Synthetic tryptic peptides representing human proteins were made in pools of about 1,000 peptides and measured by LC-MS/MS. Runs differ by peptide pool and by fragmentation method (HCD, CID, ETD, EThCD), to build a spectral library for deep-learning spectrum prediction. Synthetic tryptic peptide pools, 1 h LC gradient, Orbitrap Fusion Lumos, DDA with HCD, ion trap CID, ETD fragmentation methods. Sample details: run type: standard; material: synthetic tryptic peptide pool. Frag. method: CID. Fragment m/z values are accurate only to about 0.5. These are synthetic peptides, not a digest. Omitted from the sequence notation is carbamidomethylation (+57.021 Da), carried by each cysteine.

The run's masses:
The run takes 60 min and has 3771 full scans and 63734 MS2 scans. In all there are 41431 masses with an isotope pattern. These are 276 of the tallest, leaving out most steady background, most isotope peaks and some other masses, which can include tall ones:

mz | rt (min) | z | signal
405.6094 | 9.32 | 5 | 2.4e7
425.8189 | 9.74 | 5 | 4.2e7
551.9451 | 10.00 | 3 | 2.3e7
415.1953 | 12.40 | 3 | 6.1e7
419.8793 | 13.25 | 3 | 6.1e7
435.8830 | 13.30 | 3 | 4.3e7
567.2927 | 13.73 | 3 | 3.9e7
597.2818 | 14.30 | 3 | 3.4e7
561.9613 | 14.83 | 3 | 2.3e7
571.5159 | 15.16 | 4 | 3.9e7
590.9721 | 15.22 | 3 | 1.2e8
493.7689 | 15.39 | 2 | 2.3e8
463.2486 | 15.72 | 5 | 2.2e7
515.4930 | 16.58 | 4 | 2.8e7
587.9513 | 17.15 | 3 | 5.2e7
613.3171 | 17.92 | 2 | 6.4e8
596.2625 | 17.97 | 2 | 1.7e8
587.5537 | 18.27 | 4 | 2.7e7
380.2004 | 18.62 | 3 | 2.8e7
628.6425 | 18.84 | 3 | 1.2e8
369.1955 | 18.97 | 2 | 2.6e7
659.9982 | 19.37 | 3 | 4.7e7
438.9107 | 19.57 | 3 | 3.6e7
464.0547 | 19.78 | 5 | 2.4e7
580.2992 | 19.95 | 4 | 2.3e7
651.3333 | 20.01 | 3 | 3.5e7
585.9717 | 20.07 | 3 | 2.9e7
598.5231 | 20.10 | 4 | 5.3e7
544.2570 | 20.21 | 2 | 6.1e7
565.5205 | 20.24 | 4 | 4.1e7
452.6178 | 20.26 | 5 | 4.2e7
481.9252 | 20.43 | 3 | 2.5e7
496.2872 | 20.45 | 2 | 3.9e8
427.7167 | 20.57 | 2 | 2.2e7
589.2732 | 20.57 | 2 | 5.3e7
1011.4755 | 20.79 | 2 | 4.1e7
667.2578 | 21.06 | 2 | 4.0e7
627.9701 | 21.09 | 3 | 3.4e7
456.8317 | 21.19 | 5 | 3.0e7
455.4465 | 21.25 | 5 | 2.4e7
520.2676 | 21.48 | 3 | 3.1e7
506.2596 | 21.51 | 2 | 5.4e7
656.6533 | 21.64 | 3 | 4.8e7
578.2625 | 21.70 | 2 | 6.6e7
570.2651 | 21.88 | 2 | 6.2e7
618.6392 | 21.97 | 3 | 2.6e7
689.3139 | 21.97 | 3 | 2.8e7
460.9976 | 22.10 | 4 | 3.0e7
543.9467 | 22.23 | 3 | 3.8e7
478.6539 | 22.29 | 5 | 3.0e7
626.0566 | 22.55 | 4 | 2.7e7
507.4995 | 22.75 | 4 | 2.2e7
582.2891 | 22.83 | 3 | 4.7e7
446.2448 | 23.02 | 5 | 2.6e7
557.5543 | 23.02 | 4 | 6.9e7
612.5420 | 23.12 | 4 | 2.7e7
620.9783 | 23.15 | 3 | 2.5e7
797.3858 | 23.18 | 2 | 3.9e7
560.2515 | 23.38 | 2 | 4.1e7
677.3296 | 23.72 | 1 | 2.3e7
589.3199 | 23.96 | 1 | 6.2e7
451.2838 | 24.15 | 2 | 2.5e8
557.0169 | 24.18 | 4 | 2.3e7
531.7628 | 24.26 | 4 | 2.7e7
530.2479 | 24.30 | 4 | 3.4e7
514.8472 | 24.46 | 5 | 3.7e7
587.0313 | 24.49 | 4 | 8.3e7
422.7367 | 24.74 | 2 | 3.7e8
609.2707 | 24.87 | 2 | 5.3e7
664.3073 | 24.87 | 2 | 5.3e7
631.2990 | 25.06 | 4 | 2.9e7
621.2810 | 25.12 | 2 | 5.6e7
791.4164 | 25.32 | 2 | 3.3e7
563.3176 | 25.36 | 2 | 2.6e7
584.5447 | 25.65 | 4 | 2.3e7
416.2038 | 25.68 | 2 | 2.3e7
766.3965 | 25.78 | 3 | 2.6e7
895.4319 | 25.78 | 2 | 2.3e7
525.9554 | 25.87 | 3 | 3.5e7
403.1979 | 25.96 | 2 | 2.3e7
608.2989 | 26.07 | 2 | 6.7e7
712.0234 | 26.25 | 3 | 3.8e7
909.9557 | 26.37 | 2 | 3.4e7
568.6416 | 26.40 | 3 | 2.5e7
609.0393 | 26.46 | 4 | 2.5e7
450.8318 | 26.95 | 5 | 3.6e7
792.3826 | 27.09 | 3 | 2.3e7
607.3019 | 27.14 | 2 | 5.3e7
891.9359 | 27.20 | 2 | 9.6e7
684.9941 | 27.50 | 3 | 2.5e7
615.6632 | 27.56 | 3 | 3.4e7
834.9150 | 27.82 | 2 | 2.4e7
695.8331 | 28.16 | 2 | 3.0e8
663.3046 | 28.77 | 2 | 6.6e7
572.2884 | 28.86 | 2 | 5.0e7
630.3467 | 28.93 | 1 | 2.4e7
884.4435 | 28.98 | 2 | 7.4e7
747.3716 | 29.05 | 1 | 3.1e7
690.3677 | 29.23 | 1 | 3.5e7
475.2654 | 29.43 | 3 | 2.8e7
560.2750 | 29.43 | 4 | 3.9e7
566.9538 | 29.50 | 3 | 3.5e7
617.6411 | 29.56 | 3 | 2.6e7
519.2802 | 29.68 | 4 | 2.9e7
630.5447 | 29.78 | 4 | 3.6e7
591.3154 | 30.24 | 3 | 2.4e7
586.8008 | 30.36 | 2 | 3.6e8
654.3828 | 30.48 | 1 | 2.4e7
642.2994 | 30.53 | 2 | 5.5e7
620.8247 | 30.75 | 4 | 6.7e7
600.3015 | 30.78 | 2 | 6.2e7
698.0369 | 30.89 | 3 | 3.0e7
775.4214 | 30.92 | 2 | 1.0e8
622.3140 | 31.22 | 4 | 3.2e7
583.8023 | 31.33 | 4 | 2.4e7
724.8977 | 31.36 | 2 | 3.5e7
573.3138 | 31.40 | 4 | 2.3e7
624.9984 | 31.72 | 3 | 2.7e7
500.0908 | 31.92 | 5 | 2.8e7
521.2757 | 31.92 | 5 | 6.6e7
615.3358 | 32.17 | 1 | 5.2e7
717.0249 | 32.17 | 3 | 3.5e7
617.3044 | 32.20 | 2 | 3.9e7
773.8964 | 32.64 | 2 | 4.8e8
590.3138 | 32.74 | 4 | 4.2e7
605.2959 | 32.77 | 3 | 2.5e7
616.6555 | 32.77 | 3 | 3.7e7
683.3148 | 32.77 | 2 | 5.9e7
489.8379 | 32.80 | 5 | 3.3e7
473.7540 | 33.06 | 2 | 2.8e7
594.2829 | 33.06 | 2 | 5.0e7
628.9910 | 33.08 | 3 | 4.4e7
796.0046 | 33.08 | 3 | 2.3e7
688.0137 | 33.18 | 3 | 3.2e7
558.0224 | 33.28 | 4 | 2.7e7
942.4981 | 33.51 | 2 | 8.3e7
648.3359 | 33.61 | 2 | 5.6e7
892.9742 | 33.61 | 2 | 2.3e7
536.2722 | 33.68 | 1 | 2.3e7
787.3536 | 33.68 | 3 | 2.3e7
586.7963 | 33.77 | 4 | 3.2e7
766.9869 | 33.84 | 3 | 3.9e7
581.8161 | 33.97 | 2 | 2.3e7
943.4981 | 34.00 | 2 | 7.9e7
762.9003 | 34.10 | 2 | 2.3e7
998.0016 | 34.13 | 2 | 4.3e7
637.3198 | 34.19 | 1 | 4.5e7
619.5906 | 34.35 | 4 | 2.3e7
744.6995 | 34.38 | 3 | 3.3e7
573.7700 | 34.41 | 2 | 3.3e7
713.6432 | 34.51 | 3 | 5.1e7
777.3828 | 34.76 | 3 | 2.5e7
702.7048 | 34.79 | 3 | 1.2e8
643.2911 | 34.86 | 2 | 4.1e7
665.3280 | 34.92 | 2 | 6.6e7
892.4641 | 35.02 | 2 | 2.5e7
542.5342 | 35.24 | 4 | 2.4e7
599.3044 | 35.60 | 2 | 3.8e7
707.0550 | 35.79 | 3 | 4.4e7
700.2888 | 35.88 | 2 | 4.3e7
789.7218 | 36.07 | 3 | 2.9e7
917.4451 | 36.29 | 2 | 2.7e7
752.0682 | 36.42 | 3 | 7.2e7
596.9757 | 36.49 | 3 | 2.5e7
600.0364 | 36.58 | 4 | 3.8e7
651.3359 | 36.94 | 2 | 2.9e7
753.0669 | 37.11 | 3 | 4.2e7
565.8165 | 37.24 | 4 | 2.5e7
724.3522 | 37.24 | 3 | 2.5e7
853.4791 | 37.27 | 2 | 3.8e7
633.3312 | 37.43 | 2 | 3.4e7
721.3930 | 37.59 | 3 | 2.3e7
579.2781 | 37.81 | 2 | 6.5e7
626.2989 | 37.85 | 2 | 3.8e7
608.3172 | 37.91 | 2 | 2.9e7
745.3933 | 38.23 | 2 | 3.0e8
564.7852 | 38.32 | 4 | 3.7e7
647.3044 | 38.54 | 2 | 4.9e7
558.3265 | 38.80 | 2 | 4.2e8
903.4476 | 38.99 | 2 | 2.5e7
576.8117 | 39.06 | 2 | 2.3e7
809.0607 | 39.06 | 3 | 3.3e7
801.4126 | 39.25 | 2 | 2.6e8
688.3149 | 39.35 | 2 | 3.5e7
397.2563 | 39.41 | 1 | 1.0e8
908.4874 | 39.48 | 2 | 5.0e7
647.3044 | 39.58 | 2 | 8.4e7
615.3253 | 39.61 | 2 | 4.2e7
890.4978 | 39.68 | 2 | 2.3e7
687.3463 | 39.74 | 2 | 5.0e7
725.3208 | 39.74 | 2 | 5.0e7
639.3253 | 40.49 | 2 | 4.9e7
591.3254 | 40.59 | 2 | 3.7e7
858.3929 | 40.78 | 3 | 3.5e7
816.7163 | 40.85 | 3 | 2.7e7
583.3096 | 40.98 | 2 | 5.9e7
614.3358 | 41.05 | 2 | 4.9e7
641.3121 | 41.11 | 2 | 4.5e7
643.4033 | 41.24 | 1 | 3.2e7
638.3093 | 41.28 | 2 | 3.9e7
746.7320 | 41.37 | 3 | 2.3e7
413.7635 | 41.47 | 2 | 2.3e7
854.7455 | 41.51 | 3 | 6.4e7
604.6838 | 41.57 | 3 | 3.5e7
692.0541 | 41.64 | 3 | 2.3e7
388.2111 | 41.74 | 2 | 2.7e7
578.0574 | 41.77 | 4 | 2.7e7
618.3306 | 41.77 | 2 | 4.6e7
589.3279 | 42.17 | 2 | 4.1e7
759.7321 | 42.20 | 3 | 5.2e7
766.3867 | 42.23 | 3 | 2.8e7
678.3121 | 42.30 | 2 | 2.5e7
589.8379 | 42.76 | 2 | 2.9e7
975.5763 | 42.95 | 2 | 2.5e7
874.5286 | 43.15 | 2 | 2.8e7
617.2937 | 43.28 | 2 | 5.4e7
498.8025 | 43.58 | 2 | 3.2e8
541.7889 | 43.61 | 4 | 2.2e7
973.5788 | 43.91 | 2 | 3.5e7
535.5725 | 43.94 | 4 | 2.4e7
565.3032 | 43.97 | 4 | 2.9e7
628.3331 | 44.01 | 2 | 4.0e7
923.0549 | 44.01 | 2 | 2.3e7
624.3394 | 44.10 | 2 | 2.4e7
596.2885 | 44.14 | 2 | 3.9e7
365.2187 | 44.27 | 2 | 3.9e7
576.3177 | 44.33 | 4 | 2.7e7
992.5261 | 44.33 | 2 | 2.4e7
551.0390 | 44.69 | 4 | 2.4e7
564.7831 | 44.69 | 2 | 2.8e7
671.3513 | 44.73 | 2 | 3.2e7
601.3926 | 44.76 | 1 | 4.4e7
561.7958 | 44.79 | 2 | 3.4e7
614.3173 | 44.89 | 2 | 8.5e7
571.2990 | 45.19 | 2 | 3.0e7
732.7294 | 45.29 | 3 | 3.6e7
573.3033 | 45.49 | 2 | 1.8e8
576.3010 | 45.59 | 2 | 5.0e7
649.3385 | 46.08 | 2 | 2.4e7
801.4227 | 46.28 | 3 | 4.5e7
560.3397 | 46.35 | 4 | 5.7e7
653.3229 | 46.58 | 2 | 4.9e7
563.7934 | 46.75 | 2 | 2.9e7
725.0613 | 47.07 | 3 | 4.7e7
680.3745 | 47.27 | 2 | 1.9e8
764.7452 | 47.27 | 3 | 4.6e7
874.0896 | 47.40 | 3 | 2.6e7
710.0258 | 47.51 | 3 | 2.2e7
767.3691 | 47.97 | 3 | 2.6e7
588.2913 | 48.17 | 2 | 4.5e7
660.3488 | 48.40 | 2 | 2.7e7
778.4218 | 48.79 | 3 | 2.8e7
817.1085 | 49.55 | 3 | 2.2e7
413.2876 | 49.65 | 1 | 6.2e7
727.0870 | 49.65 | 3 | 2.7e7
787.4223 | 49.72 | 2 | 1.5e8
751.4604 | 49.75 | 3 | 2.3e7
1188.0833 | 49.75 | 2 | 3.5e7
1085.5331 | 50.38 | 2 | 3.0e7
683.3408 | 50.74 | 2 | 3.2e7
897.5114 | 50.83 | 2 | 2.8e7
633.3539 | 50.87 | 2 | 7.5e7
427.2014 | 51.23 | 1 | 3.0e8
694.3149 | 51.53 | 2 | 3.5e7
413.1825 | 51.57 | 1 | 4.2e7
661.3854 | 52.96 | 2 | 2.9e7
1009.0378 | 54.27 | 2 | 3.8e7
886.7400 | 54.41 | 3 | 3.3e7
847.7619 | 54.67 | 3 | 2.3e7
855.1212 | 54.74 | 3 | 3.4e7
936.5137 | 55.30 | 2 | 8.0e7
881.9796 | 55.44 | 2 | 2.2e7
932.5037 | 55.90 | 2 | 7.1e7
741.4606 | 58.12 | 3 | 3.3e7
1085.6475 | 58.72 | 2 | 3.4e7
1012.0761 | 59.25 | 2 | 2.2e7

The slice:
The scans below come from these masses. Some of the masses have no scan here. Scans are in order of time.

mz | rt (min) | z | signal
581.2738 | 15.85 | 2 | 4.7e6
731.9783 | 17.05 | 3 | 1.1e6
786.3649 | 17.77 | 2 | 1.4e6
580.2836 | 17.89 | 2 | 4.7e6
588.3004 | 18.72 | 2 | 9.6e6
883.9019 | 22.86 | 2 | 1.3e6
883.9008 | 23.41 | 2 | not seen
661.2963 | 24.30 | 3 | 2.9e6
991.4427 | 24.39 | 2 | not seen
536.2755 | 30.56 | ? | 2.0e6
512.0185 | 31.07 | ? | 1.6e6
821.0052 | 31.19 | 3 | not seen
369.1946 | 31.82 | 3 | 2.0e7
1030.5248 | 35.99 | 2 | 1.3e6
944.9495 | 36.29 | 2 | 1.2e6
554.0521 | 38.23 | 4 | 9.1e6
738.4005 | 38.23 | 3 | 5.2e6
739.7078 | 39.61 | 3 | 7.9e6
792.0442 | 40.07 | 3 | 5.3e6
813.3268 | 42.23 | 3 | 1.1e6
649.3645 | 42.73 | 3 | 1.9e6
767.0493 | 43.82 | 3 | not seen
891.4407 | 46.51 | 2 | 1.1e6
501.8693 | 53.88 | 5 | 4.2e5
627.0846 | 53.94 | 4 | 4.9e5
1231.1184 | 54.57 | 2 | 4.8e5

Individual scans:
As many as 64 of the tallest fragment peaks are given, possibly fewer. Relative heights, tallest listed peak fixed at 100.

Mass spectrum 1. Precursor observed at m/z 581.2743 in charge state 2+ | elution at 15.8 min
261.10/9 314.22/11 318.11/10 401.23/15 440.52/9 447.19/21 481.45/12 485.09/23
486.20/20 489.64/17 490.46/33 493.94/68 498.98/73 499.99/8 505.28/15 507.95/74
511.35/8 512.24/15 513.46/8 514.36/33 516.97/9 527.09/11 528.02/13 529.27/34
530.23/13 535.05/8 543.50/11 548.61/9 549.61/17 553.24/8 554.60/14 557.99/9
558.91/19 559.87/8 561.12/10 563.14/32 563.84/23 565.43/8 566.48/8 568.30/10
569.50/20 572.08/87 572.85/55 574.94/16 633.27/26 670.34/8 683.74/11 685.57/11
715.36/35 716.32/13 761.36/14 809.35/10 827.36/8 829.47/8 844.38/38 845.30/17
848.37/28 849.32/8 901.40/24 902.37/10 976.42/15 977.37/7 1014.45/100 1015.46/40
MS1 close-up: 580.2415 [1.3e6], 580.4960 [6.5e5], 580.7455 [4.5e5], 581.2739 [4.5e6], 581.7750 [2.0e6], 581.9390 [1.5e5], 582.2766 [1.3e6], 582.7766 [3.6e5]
Call: GKGASQGEEGLE - 99%
Annotation:
  1014.45 b11
  572.08 precursor-H2O²⁺
  507.95 b11²⁺
  1015.46 b11 iso1
  844.38 b9
  715.36 b8
  529.27 b6
  848.37 y8
  633.27 y6
  901.40 b10
  447.19 y4
  845.30 b9 iso1
  512.24 b6-NH3
  976.42 y10
  401.23 b5
  761.36 y7
  716.32 b8 iso1
  530.23 b6 iso1
  314.22 b4
  568.30 b7-H2O
  318.11 y3
  261.10 y2
  827.36 b9-NH3
  511.35 b6-H2O
  849.32 y8 iso1
  977.37 y10 iso1

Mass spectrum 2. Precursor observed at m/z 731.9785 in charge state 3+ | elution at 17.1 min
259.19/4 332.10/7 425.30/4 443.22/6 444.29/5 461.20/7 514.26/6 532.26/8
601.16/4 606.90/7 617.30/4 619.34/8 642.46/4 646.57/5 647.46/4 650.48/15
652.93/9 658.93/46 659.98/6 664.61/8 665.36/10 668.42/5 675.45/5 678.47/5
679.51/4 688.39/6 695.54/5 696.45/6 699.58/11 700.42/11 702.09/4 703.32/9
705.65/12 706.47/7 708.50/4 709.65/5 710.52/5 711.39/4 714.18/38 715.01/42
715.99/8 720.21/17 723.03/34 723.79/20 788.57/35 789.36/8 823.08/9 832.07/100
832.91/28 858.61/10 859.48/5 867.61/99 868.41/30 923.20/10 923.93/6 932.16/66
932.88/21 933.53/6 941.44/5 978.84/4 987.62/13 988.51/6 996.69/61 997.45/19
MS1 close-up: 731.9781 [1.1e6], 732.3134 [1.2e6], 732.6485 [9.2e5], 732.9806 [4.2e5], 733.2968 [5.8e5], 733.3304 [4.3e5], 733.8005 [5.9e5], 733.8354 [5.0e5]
Call: SDEEASFESEQANKDHNEK - 99%
Annotation:
  832.07 y14²⁺
  867.61 y15²⁺
  932.16 y16²⁺
  996.69 y17²⁺
  715.01 y12²⁺
  788.57 y13²⁺
  650.48 y11²⁺
  987.62 y17-H2O²⁺
  858.61 y15-H2O²⁺
  823.08 y14-H2O²⁺
  703.32 y18³⁺
  532.26 b5
  619.34 b6
  461.20 b4
  332.10 b3
  606.90 y10²⁺
  514.26 b5-H2O
  601.16 b6-H2O

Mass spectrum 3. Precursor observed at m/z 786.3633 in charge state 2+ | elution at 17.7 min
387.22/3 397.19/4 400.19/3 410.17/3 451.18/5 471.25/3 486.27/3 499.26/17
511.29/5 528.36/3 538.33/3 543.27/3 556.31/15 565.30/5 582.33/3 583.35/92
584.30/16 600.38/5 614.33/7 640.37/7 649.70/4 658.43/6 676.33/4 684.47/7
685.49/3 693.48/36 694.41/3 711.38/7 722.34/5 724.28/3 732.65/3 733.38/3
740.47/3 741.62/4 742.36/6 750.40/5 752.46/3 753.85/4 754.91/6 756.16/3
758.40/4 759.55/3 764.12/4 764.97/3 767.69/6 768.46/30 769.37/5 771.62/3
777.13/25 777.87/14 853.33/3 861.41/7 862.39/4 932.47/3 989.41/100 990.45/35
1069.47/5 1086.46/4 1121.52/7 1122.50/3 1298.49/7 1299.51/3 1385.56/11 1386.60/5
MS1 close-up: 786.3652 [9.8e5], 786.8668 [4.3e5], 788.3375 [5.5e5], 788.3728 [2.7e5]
Call: GAGAGHPGAGGAQPPDSPA - 99%
Annotation:
  989.41 b13
  583.35 y6
  693.48 b17²⁺
  990.45 b13 iso1
  777.13 precursor-H2O²⁺
  584.30 y6 iso1
  1385.56 b17
  861.41 b12
  711.38 y7
  1121.52 y13
  451.18 b6
  565.30 y6-H2O
  722.34 y17²⁺
  1069.47 b14-NH3
  676.33 b9
  1086.46 b14
  862.39 b12 iso1
  1122.50 y13 iso1
  486.27 y5
  733.38 b10

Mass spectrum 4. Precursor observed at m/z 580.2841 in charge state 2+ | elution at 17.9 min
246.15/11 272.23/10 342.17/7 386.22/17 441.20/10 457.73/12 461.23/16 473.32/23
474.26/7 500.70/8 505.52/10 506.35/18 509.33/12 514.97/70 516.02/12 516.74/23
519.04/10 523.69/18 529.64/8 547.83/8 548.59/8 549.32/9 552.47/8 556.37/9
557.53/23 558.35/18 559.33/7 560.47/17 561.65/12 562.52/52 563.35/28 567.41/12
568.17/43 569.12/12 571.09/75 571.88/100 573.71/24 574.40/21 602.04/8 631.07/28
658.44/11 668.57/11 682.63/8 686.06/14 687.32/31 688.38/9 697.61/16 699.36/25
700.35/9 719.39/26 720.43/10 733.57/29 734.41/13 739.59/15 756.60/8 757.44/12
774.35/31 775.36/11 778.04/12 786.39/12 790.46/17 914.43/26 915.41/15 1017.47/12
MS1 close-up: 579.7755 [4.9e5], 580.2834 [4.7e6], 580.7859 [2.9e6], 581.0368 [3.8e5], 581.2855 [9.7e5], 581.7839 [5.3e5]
Call: AADKSPESQNL - 99%
Annotation:
  571.09 precursor-H2O²⁺
  514.97 b10²⁺
  687.32 y6
  774.35 y7
  914.43 b9
  699.36 b7
  473.32 b5
  386.22 b4
  461.23 y4
  915.41 b9 iso1
  786.39 b8
  509.33 y9²⁺
  1017.47 y9
  246.15 y2
  775.36 y7 iso1
  700.35 b7 iso1
  688.38 y6 iso1
  474.26 b5 iso1

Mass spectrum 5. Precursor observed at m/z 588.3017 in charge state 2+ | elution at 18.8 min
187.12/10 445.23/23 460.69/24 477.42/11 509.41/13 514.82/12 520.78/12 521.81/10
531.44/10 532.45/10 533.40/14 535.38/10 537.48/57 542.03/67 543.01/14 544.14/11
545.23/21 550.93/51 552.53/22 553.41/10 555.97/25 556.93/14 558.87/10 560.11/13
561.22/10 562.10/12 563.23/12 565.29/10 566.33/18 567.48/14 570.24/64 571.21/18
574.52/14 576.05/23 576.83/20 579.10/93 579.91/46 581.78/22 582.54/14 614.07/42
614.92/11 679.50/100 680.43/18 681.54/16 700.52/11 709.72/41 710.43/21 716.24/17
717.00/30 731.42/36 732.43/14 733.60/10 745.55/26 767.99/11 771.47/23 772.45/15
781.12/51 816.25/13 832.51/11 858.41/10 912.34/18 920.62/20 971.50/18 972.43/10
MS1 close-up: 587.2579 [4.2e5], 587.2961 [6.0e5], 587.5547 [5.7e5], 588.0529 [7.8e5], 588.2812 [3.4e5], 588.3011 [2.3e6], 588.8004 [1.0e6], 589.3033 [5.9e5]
Call: TKNTPASASLEG - 99%
Annotation:
  579.10 precursor-H2O²⁺
  542.03 b5 or b11-H2O²⁺
  550.93 b11²⁺
  731.42 y8
  445.23 b4
  771.47 b8
  545.23 y6-H2O
  971.50 b10
  732.43 y8 iso1
  832.51 y9
  700.52 b7
  972.43 b10 iso1
  187.12 y2-H2O
  858.41 b9

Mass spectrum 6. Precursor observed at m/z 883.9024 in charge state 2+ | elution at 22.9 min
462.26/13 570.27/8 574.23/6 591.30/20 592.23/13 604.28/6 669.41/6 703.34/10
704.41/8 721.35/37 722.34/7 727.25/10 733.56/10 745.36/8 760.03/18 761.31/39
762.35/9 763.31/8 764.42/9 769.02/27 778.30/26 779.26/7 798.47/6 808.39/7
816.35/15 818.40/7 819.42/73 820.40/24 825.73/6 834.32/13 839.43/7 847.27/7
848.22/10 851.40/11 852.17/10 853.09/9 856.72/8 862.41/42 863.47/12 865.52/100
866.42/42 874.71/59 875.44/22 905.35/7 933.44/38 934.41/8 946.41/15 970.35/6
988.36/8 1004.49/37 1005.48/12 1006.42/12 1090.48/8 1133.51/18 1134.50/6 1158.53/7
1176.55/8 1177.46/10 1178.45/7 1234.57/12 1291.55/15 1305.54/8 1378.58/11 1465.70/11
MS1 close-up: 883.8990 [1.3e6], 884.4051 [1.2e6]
Call: TEASSGTEAATGLEGEEK - 99%
Annotation:
  874.71 precursor-H2O²⁺
  862.41 y8
  761.31 y7
  933.44 y9
  1004.49 y10
  769.02 y16²⁺
  591.30 y5
  1133.51 y11
  760.03 y16-H2O²⁺
  1291.55 y13
  816.35 b9-H2O
  834.32 b9
  462.26 y4
  1006.42 b11
  1005.48 y10 iso1
  1234.57 y12
  863.47 y8 iso1
  1378.58 y14
  1465.70 y15
  733.56 y15²⁺
  762.35 y7 iso1
  988.36 b11-H2O
  745.36 b8-H2O
  1305.54 b14
  763.31 b8
  934.41 y9 iso1
  1176.55 b13
  905.35 b10
  1158.53 b13-H2O
  1134.50 y11 iso1
  574.23 y5-NH3

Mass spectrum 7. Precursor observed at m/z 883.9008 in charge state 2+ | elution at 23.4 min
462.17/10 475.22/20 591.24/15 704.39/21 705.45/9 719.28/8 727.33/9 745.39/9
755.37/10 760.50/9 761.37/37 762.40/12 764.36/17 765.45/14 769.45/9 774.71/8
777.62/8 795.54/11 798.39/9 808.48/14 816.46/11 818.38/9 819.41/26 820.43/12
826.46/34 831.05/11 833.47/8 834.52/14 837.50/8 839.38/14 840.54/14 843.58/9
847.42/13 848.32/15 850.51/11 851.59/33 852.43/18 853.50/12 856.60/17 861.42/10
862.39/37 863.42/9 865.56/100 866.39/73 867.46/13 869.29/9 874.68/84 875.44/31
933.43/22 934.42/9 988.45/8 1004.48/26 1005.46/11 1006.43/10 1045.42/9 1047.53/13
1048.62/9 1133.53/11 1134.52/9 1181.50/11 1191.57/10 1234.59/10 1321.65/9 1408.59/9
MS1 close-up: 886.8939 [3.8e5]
Same precursor as scan 6. Shared peaks include that scan's y4, y5, y7, y8, y9, y10, y11 and y12.
Call: TEASSGTEAATGLEGEEK - 99%
Annotation:
  874.68 precursor-H2O²⁺
  761.37 y7
  862.39 y8
  1004.48 y10
  933.43 y9
  704.39 y6
  591.24 y5
  762.40 y7 iso1
  1005.46 y10 iso1
  1133.53 y11
  1234.59 y12
  462.17 y4
  863.42 y8 iso1
  934.42 y9 iso1
  745.39 b8-H2O
  1045.42 b12-H2O
  705.45 y6 iso1
  1134.52 y11 iso1
  833.47 y17²⁺
  988.45 b11-H2O

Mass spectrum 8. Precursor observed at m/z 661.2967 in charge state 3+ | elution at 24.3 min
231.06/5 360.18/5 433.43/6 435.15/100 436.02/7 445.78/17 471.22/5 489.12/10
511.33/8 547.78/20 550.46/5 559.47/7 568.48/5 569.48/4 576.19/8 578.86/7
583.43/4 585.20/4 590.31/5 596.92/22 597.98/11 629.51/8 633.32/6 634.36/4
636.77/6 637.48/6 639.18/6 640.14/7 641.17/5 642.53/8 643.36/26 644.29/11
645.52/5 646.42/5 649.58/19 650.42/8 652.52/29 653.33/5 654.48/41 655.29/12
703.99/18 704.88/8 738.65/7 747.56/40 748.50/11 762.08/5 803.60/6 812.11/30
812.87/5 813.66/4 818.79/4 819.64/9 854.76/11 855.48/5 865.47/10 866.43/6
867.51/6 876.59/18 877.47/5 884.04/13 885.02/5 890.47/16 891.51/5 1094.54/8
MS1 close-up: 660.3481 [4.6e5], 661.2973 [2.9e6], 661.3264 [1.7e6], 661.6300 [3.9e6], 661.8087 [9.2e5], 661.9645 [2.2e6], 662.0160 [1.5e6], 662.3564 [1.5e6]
Call: DDEESVDGNRPSSAASAFK - 99%
Annotation:
  435.15 y4-NH3
  654.48 y13²⁺
  747.56 y15²⁺
  812.11 y16²⁺
  596.92 y12²⁺
  703.99 y14²⁺
  876.59 y17²⁺
  865.47 y9
  489.12 b4
  576.19 b5
  642.53 b12-H2O²⁺
  511.33 y10²⁺
  436.02 y4-NH3 iso1
  433.43 y9²⁺
  866.43 y9 iso1
  231.06 b2
  360.18 b3
  568.48 y11²⁺
  471.22 b4-H2O

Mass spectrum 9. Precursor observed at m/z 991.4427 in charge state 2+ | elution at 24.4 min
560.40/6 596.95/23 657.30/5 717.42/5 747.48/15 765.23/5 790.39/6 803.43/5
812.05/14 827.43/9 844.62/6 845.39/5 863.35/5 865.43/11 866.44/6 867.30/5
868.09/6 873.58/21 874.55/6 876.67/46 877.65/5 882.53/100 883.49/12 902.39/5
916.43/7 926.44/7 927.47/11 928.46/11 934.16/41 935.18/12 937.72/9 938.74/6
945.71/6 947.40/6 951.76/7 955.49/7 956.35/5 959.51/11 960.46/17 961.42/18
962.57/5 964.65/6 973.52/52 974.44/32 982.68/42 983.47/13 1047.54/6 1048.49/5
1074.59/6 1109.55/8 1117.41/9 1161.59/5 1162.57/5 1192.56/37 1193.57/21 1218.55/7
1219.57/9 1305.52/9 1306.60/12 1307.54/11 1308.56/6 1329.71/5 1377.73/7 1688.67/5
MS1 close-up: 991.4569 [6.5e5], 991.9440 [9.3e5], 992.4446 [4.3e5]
The same neutral mass as scan 8, at another charge and at about the same time. Shared peaks include that scan's y9, y12²⁺, y15²⁺, y16²⁺ and y17²⁺.
Call: DDEESVDGNRPSSAASAFK - 99%
Annotation:
  876.67 y17²⁺
  982.68 precursor-H2O²⁺
  934.16 y18²⁺
  1192.56 y12
  596.95 y12²⁺
  1193.57 y12 iso1
  961.42 b9
  747.48 y15²⁺
  812.05 y16²⁺
  865.43 y9
  1117.41 b10
  790.39 b7
  866.44 y9 iso1
  1688.67 b17
  962.57 b9 iso1
  657.30 b6-H2O

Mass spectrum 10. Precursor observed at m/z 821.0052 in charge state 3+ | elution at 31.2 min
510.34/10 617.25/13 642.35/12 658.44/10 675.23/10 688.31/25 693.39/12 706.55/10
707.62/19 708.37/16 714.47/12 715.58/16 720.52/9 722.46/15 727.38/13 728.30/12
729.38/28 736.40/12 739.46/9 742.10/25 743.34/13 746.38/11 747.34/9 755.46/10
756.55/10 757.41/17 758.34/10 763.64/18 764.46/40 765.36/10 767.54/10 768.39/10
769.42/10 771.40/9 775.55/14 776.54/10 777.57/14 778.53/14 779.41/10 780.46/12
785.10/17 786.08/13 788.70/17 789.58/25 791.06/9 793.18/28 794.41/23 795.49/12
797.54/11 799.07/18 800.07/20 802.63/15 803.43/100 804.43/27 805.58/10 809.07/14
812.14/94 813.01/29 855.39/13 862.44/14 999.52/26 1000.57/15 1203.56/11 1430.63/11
Call: QCHDIDECSLGQYQCSSFAR - 85%
Annotation:
  803.43 b13²⁺
  722.46 b12²⁺
  727.38 y6
  855.39 y7
  1203.56 y10
  769.42 b6
  658.44 b11²⁺

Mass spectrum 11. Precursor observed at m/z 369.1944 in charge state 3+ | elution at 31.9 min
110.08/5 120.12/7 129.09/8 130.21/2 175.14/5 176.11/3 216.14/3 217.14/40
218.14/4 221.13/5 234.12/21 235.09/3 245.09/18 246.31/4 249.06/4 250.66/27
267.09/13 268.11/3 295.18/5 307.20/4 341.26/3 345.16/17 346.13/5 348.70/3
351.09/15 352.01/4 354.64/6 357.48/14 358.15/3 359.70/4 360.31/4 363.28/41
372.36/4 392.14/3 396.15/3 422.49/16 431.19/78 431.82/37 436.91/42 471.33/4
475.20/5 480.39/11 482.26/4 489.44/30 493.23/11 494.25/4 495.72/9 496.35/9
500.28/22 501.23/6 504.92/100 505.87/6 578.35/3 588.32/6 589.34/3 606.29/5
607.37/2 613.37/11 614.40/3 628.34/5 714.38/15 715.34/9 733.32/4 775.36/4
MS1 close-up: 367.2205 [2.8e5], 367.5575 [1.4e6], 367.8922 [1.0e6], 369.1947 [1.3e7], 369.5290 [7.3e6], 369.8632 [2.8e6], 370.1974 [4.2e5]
Call: PFFTLHESK - 99%
Annotation:
  504.92 y8²⁺
  431.19 y7²⁺
  436.91 b7²⁺
  217.14 a2
  250.66 y4²⁺
  500.28 y4
  234.12 y2
  245.09 b2
  345.16 y3-H2O
  714.38 y6
  613.37 y5
  493.23 b4
  480.39 b8²⁺
  495.72 y8-H2O²⁺
  715.34 y6 iso1
  129.09 y1-H2O
  120.12 immonium F
  501.23 y4 iso1
  588.32 b5-H2O
  475.20 b4-H2O
  110.08 immonium H
  606.29 b5
  307.20 y5²⁺
  372.36 b6²⁺
  482.26 y4-H2O
  494.25 b4 iso1
  392.14 b3
  614.40 y5 iso1
  216.14 y2-H2O
  589.34 b5-H2O iso1
  607.37 b5 iso1

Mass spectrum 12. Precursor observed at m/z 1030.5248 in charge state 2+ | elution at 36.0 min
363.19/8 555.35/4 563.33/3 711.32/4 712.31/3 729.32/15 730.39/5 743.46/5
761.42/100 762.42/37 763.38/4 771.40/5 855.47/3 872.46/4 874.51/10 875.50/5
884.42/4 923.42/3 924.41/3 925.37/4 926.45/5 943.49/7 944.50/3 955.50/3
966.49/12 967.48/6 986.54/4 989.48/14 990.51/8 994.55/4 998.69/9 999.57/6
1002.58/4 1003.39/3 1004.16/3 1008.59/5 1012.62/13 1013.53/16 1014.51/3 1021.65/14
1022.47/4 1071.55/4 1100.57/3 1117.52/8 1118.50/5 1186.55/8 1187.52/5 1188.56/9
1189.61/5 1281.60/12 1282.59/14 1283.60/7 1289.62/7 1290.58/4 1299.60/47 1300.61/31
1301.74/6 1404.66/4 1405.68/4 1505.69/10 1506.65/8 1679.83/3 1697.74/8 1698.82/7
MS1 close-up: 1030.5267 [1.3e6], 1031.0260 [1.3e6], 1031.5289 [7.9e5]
Call: VLENVTDTAQDIPTTVDTK - 99%
Annotation:
  761.42 y7
  1299.60 b12
  762.42 y7 iso1
  1300.61 b12 iso1
  1021.65 precursor-H2O²⁺
  1282.59 b12-NH3
  989.48 y9
  1281.60 b12-H2O
  1505.69 y14
  874.51 y8
  1188.56 y11
  1186.55 b11
  1117.52 y10
  1506.65 y14 iso1
  1697.74 b16
  990.51 y9 iso1
  363.19 y3
  943.49 b9
  1283.60 b12-NH3 iso1
  1289.62 y12
  1698.82 b16 iso1
  1187.52 b11 iso1
  875.50 y8 iso1
  1189.61 y11 iso1
  926.45 b9-NH3
  1118.50 y10 iso1
  771.40 b7
  925.37 b9-H2O
  1290.58 y12 iso1
  1404.66 y13
  872.46 b8
  1071.55 b10
  1405.68 y13 iso1
  555.35 b5
  1100.57 y10-NH3
  924.41 y17²⁺
  1679.83 b16-H2O
  944.50 b9 iso1
  855.47 b8-NH3
  563.33 y5

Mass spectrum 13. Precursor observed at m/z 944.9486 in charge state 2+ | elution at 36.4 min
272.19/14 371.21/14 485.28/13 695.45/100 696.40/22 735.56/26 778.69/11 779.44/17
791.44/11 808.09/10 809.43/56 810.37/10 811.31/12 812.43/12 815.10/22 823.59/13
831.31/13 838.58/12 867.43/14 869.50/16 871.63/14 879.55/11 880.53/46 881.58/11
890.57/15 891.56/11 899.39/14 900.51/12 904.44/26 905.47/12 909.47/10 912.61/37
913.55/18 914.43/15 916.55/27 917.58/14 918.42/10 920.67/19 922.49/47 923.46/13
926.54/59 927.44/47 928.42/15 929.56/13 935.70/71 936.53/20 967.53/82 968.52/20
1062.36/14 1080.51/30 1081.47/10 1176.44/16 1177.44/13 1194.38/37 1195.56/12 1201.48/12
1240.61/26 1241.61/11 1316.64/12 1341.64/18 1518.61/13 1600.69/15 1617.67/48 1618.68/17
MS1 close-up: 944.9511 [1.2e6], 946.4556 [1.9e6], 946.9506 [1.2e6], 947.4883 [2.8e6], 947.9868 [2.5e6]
Call: METGETCISANPLNVPR - 99%
Annotation:
  695.45 y6
  967.53 y9
  935.70 precursor-H2O²⁺
  809.43 y7
  1617.67 b15
  922.49 b8
  880.53 y8
  1194.38 b11
  1080.51 y10 or b10
  1240.61 y11
  696.40 y6 iso1
  815.10 y15²⁺
  968.52 y9 iso1
  1341.64 y12
  1618.68 b15 iso1
  1176.44 b11-H2O
  1600.69 b15-NH3
  272.19 y2
  1062.36 b10-H2O
  371.21 y3
  923.46 b8 iso1
  1518.61 b14
  485.28 y4
  1195.56 b11 iso1
  1241.61 y11 iso1
  881.58 y8 iso1
  791.44 y7-H2O
  879.55 y16²⁺
  810.37 y7 iso1

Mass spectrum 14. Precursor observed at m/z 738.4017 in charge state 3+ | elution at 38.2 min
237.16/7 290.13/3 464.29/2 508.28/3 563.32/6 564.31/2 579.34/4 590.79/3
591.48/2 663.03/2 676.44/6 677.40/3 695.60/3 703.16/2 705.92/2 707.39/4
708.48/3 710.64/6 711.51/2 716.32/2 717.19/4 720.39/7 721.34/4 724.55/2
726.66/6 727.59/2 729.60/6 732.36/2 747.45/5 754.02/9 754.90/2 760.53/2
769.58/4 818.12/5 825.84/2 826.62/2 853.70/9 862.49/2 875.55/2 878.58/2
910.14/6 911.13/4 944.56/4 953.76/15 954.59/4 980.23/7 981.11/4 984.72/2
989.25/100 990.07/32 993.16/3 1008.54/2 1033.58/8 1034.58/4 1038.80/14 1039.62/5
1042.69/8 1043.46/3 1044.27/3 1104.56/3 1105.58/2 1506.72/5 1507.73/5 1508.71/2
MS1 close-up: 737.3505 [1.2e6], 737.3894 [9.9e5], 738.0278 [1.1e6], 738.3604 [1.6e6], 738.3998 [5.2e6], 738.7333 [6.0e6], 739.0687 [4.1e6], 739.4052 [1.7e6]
Call: HVASLAKPGTFAGNDAIVAFAR - 99%
Annotation:
  989.25 y20²⁺
  953.76 y19²⁺
  1038.80 y21²⁺
  754.02 y15²⁺
  853.70 y17²⁺
  1033.58 y10
  237.16 b2
  563.32 y5
  910.14 y18²⁺
  818.12 y16²⁺
  1506.72 y15
  747.45 y7
  1507.73 y15 iso1
  579.34 b6
  707.39 b7
  1034.58 y10 iso1
  769.58 b16²⁺
  1104.56 y11
  590.79 b12²⁺
  508.28 b5
  708.48 b7 iso1
  464.29 y4
  984.72 b20²⁺
  1105.58 y11 iso1
  862.49 y8
  875.55 b18²⁺
  564.31 y5 iso1

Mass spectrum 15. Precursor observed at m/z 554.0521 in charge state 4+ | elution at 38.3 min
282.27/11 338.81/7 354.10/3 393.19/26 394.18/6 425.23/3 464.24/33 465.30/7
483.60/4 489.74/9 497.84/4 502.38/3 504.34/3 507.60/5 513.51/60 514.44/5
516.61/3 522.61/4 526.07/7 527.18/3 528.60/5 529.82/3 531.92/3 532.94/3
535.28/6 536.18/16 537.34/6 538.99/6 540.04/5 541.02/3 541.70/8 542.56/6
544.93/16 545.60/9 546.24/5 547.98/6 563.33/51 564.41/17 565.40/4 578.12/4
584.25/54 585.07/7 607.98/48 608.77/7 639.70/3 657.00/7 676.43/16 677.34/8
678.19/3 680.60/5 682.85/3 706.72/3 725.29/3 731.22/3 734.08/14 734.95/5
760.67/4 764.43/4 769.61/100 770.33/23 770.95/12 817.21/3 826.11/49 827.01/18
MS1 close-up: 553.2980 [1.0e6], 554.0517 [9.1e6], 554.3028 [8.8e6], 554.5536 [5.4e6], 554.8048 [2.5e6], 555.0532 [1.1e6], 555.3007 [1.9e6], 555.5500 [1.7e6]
The same neutral mass as scan 14, at another charge and at about the same time. The peaks in common include that scan's b16²⁺, y4 and y5.
Call: HVASLAKPGTFAGNDAIVAFAR - 90%
Annotation:
  769.61 b16²⁺
  513.51 b16³⁺
  584.25 b18³⁺
  563.33 y5
  826.11 b17²⁺
  607.98 b19³⁺
  464.24 y4
  393.19 y3
  564.41 y5 iso1
  676.43 y6
  734.08 b15²⁺
  282.27 y5²⁺
  489.74 b15³⁺
  677.34 y6 iso1
  465.30 y4 iso1
  394.18 y3 iso1

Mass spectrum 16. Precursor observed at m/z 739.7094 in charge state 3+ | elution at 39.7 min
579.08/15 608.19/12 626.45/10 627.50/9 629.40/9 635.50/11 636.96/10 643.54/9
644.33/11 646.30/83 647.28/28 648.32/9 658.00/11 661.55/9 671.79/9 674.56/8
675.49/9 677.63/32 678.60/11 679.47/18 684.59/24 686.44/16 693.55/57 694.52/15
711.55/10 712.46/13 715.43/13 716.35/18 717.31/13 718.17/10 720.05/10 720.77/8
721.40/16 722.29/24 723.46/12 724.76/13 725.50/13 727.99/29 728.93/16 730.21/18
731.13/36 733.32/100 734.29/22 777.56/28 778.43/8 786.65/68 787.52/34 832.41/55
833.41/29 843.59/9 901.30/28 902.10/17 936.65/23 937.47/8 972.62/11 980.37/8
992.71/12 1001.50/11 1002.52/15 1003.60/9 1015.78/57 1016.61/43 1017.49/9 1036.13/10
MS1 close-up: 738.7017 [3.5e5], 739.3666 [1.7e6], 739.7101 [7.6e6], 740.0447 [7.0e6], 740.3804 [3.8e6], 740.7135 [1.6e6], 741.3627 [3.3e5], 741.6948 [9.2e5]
Call: AKAGSSEWLAVDGLVSPSNNSK - 90%
Annotation:
  733.32 y7
  646.30 y6
  786.65 b16²⁺
  693.55 b14²⁺
  832.41 y8
  833.41 y8 iso1
  647.28 y6 iso1
  734.29 y7 iso1
  1002.52 y10
  992.71 b20²⁺
  644.33 y13²⁺
  1001.50 b10
  1036.13 b21²⁺
  636.96 b13²⁺
  1003.60 y10 iso1

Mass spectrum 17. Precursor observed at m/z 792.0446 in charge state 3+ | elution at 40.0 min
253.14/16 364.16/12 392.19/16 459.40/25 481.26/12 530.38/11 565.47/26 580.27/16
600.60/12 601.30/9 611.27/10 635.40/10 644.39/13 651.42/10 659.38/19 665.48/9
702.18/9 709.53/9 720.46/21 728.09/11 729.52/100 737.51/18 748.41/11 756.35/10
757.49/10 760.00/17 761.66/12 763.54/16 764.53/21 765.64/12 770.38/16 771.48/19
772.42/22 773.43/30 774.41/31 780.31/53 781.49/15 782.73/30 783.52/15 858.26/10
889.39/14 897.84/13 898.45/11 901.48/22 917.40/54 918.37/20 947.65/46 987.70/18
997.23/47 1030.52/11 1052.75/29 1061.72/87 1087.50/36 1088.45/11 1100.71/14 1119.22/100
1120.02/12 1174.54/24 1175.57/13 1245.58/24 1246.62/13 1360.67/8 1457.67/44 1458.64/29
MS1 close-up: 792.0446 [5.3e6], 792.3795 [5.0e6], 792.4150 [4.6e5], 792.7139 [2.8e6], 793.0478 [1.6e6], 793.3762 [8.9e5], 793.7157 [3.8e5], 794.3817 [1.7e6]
Call: none found

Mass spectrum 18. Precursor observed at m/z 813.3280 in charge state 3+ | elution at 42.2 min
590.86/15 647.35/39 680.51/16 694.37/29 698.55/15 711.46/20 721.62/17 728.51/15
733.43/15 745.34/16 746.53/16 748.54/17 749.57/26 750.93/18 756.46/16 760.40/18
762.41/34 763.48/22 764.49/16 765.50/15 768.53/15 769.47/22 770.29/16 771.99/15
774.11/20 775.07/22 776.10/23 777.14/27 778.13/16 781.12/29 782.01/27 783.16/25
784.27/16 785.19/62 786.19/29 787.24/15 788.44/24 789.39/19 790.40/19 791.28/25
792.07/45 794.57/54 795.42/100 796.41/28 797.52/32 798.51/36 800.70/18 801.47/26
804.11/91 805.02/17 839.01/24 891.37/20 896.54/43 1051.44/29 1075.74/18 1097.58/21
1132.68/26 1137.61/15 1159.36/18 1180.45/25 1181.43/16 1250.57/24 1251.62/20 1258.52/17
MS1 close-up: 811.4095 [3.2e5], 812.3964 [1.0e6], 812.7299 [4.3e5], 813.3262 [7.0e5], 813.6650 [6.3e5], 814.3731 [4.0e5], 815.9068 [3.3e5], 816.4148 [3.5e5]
Call: TCNHDEDTWVECEDPFDLR - 99%
Annotation:
  896.54 b14²⁺
  647.35 y5
  762.41 y6
  694.37 b11²⁺
  1051.44 y8
  1132.68 b18²⁺
  1180.45 y9
  839.01 b13²⁺
  763.48 y6 iso1
  891.37 y7
  1159.36 b9
  1258.52 b10
  1181.43 y9 iso1
  733.43 y11²⁺
  590.86 y9²⁺

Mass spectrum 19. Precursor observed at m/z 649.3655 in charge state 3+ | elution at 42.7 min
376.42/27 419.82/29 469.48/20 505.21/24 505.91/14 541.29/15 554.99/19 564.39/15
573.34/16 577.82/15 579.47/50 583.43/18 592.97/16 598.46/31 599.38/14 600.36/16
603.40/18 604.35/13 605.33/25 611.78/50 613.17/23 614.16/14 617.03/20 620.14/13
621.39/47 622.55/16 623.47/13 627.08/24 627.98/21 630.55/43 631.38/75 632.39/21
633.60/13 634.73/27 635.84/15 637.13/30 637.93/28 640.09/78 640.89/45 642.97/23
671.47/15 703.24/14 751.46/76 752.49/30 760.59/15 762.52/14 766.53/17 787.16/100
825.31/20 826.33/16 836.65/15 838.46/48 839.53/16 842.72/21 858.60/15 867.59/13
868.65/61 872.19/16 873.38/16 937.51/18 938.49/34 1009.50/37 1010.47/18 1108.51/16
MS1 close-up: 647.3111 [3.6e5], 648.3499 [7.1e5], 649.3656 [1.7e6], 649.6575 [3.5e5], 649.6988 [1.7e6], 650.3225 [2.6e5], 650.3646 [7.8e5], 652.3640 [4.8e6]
Call: LPYPAPEGIAVSPLSLHGK - 99%
Annotation:
  787.16 y16²⁺
  751.46 y7
  868.65 y17²⁺
  611.78 y18³⁺
  579.47 y17³⁺
  838.46 y8
  621.39 b6-H2O
  1009.50 b10
  938.49 b9
  598.46 b12²⁺
  752.49 y7 iso1
  505.21 b10²⁺ or y10²⁺
  469.48 y9²⁺
  825.31 b8
  554.99 b11²⁺
  937.51 y9
  1010.47 b10 iso1
  839.53 y8 iso1
  872.19 b17²⁺
  1108.51 b11
  622.55 b6-H2O iso1
  541.29 y5
  703.24 y14²⁺ or b14²⁺

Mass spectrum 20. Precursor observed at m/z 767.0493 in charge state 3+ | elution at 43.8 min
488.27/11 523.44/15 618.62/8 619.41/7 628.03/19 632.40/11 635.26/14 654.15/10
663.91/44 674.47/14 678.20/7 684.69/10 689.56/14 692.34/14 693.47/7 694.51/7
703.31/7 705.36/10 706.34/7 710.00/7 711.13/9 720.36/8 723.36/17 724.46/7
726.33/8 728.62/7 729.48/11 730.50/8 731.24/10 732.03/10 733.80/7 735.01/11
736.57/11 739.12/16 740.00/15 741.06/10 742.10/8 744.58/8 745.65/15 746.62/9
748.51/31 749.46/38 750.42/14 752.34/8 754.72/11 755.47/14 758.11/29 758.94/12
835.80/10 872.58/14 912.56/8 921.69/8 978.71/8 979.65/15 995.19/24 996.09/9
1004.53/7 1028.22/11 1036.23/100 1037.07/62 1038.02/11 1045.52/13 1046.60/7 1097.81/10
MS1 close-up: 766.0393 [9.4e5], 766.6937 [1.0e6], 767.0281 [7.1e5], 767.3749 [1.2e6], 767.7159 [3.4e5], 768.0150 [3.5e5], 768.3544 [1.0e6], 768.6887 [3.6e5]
Call: not identified

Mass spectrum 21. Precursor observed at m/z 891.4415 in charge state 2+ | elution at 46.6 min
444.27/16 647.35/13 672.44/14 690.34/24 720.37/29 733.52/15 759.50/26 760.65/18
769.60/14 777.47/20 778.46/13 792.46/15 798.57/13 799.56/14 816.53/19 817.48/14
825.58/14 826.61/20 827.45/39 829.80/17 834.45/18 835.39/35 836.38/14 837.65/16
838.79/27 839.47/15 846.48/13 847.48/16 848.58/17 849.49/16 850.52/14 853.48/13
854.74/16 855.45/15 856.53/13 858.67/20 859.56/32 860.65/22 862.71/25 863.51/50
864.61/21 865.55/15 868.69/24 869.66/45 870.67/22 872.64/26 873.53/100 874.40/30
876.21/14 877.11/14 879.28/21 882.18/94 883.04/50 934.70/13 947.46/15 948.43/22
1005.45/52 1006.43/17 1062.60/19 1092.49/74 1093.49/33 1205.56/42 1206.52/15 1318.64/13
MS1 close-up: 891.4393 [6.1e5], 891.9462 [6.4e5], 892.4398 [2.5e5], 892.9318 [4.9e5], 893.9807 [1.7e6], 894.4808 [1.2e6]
Call: YTAQLLSGLDYLHSNS - 99%
Annotation:
  882.18 precursor-H2O²⁺
  1092.49 y10
  1005.45 y9
  1205.56 y11
  835.39 y7
  1093.49 y10 iso1
  720.37 y6
  759.50 y14²⁺ or b7-H2O
  690.34 b6
  948.43 y8
  777.47 b7
  1062.60 b10
  834.45 b8
  1006.43 y9 iso1
  444.27 y4
  1206.52 y11 iso1
  947.46 b9
  672.44 b6-H2O
  836.38 y7 iso1
  1318.64 y12
  778.46 b7 iso1

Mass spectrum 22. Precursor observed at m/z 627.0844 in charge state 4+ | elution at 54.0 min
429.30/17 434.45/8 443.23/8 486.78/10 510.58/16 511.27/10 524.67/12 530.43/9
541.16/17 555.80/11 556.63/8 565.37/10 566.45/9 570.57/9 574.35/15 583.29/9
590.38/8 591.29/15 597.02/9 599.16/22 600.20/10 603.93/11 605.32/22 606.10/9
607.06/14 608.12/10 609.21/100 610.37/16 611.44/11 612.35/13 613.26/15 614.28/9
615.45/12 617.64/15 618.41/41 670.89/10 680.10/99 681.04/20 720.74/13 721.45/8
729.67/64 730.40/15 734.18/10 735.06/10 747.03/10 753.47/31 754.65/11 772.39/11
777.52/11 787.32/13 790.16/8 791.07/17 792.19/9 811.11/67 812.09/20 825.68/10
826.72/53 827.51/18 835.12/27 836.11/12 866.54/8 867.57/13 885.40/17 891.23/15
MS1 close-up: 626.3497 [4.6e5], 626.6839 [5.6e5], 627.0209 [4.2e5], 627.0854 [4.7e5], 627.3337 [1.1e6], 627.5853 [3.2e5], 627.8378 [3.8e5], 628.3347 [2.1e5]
Call: LAEPLRGGPTGPQSPACVVPTATTK - 90%
Annotation:
  680.10 y13²⁺ or b6
  729.67 b15²⁺
  618.41 y6
  891.23 b9

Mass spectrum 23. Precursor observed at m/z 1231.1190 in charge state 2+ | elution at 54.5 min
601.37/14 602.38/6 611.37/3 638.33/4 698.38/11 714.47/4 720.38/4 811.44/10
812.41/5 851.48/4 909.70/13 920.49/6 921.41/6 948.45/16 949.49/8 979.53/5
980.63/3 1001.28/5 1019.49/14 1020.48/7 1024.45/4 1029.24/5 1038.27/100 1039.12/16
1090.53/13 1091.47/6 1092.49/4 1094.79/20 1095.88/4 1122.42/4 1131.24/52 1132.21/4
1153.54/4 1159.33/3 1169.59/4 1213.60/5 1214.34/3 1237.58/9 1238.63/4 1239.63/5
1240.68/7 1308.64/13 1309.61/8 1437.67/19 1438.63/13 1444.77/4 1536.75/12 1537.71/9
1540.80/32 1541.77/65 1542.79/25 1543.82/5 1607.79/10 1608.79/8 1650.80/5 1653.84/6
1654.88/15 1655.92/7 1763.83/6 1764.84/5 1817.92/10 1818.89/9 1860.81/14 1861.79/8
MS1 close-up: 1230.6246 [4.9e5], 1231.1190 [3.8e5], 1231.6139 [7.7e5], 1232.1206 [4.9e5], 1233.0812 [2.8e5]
Call: SGEIPCPLAVEAFAAHLSYICR - 90%
Annotation:
  1038.27 y18²⁺
  1094.79 y19²⁺
  1437.67 y12
  948.45 y7
  1019.49 y8
  909.70 y16²⁺
  1438.63 y12 iso1
  1090.53 y9
  1308.64 y11
  1536.75 y13
  698.38 y5
  1607.79 y14
  1817.92 y16
  811.44 y6
  1237.58 y10
  1818.89 y16 iso1
  1537.71 y13 iso1
  1608.79 y14 iso1
  1309.61 y11 iso1
  949.49 y7 iso1
  1020.48 y8 iso1
  1091.47 y9 iso1
  1763.83 b17
  1650.80 b16
  812.41 y6 iso1
  1764.84 b17 iso1
  1238.63 y10 iso1
  1153.54 b11
  1024.45 b10
  611.37 y4

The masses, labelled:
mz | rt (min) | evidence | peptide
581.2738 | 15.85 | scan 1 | GKGASQGEEGLE
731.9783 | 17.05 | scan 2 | SDEEASFESEQANKDHNEK
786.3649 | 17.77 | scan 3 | GAGAGHPGAGGAQPPDSPA
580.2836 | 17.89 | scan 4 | AADKSPESQNL
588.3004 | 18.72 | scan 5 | TKNTPASASLEG
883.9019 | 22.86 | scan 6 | TEASSGTEAATGLEGEEK
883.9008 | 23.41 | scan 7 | TEASSGTEAATGLEGEEK
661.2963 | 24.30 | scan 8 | DDEESVDGNRPSSAASAFK
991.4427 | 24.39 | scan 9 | DDEESVDGNRPSSAASAFK
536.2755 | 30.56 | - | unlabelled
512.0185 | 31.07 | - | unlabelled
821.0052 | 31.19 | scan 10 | QCHDIDECSLGQYQCSSFAR
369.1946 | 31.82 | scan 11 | PFFTLHESK
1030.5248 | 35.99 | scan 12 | VLENVTDTAQDIPTTVDTK
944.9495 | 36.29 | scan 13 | METGETCISANPLNVPR
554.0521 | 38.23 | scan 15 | HVASLAKPGTFAGNDAIVAFAR
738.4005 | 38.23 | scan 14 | HVASLAKPGTFAGNDAIVAFAR
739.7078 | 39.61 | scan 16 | AKAGSSEWLAVDGLVSPSNNSK
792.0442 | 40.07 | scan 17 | unlabelled
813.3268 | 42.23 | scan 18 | TCNHDEDTWVECEDPFDLR
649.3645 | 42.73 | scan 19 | LPYPAPEGIAVSPLSLHGK
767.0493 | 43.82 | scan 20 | unlabelled
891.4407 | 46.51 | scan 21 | YTAQLLSGLDYLHSNS
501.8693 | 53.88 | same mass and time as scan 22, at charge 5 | LAEPLRGGPTGPQSPACVVPTATTK
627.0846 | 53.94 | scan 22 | LAEPLRGGPTGPQSPACVVPTATTK
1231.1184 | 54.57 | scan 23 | SGEIPCPLAVEAFAAHLSYICR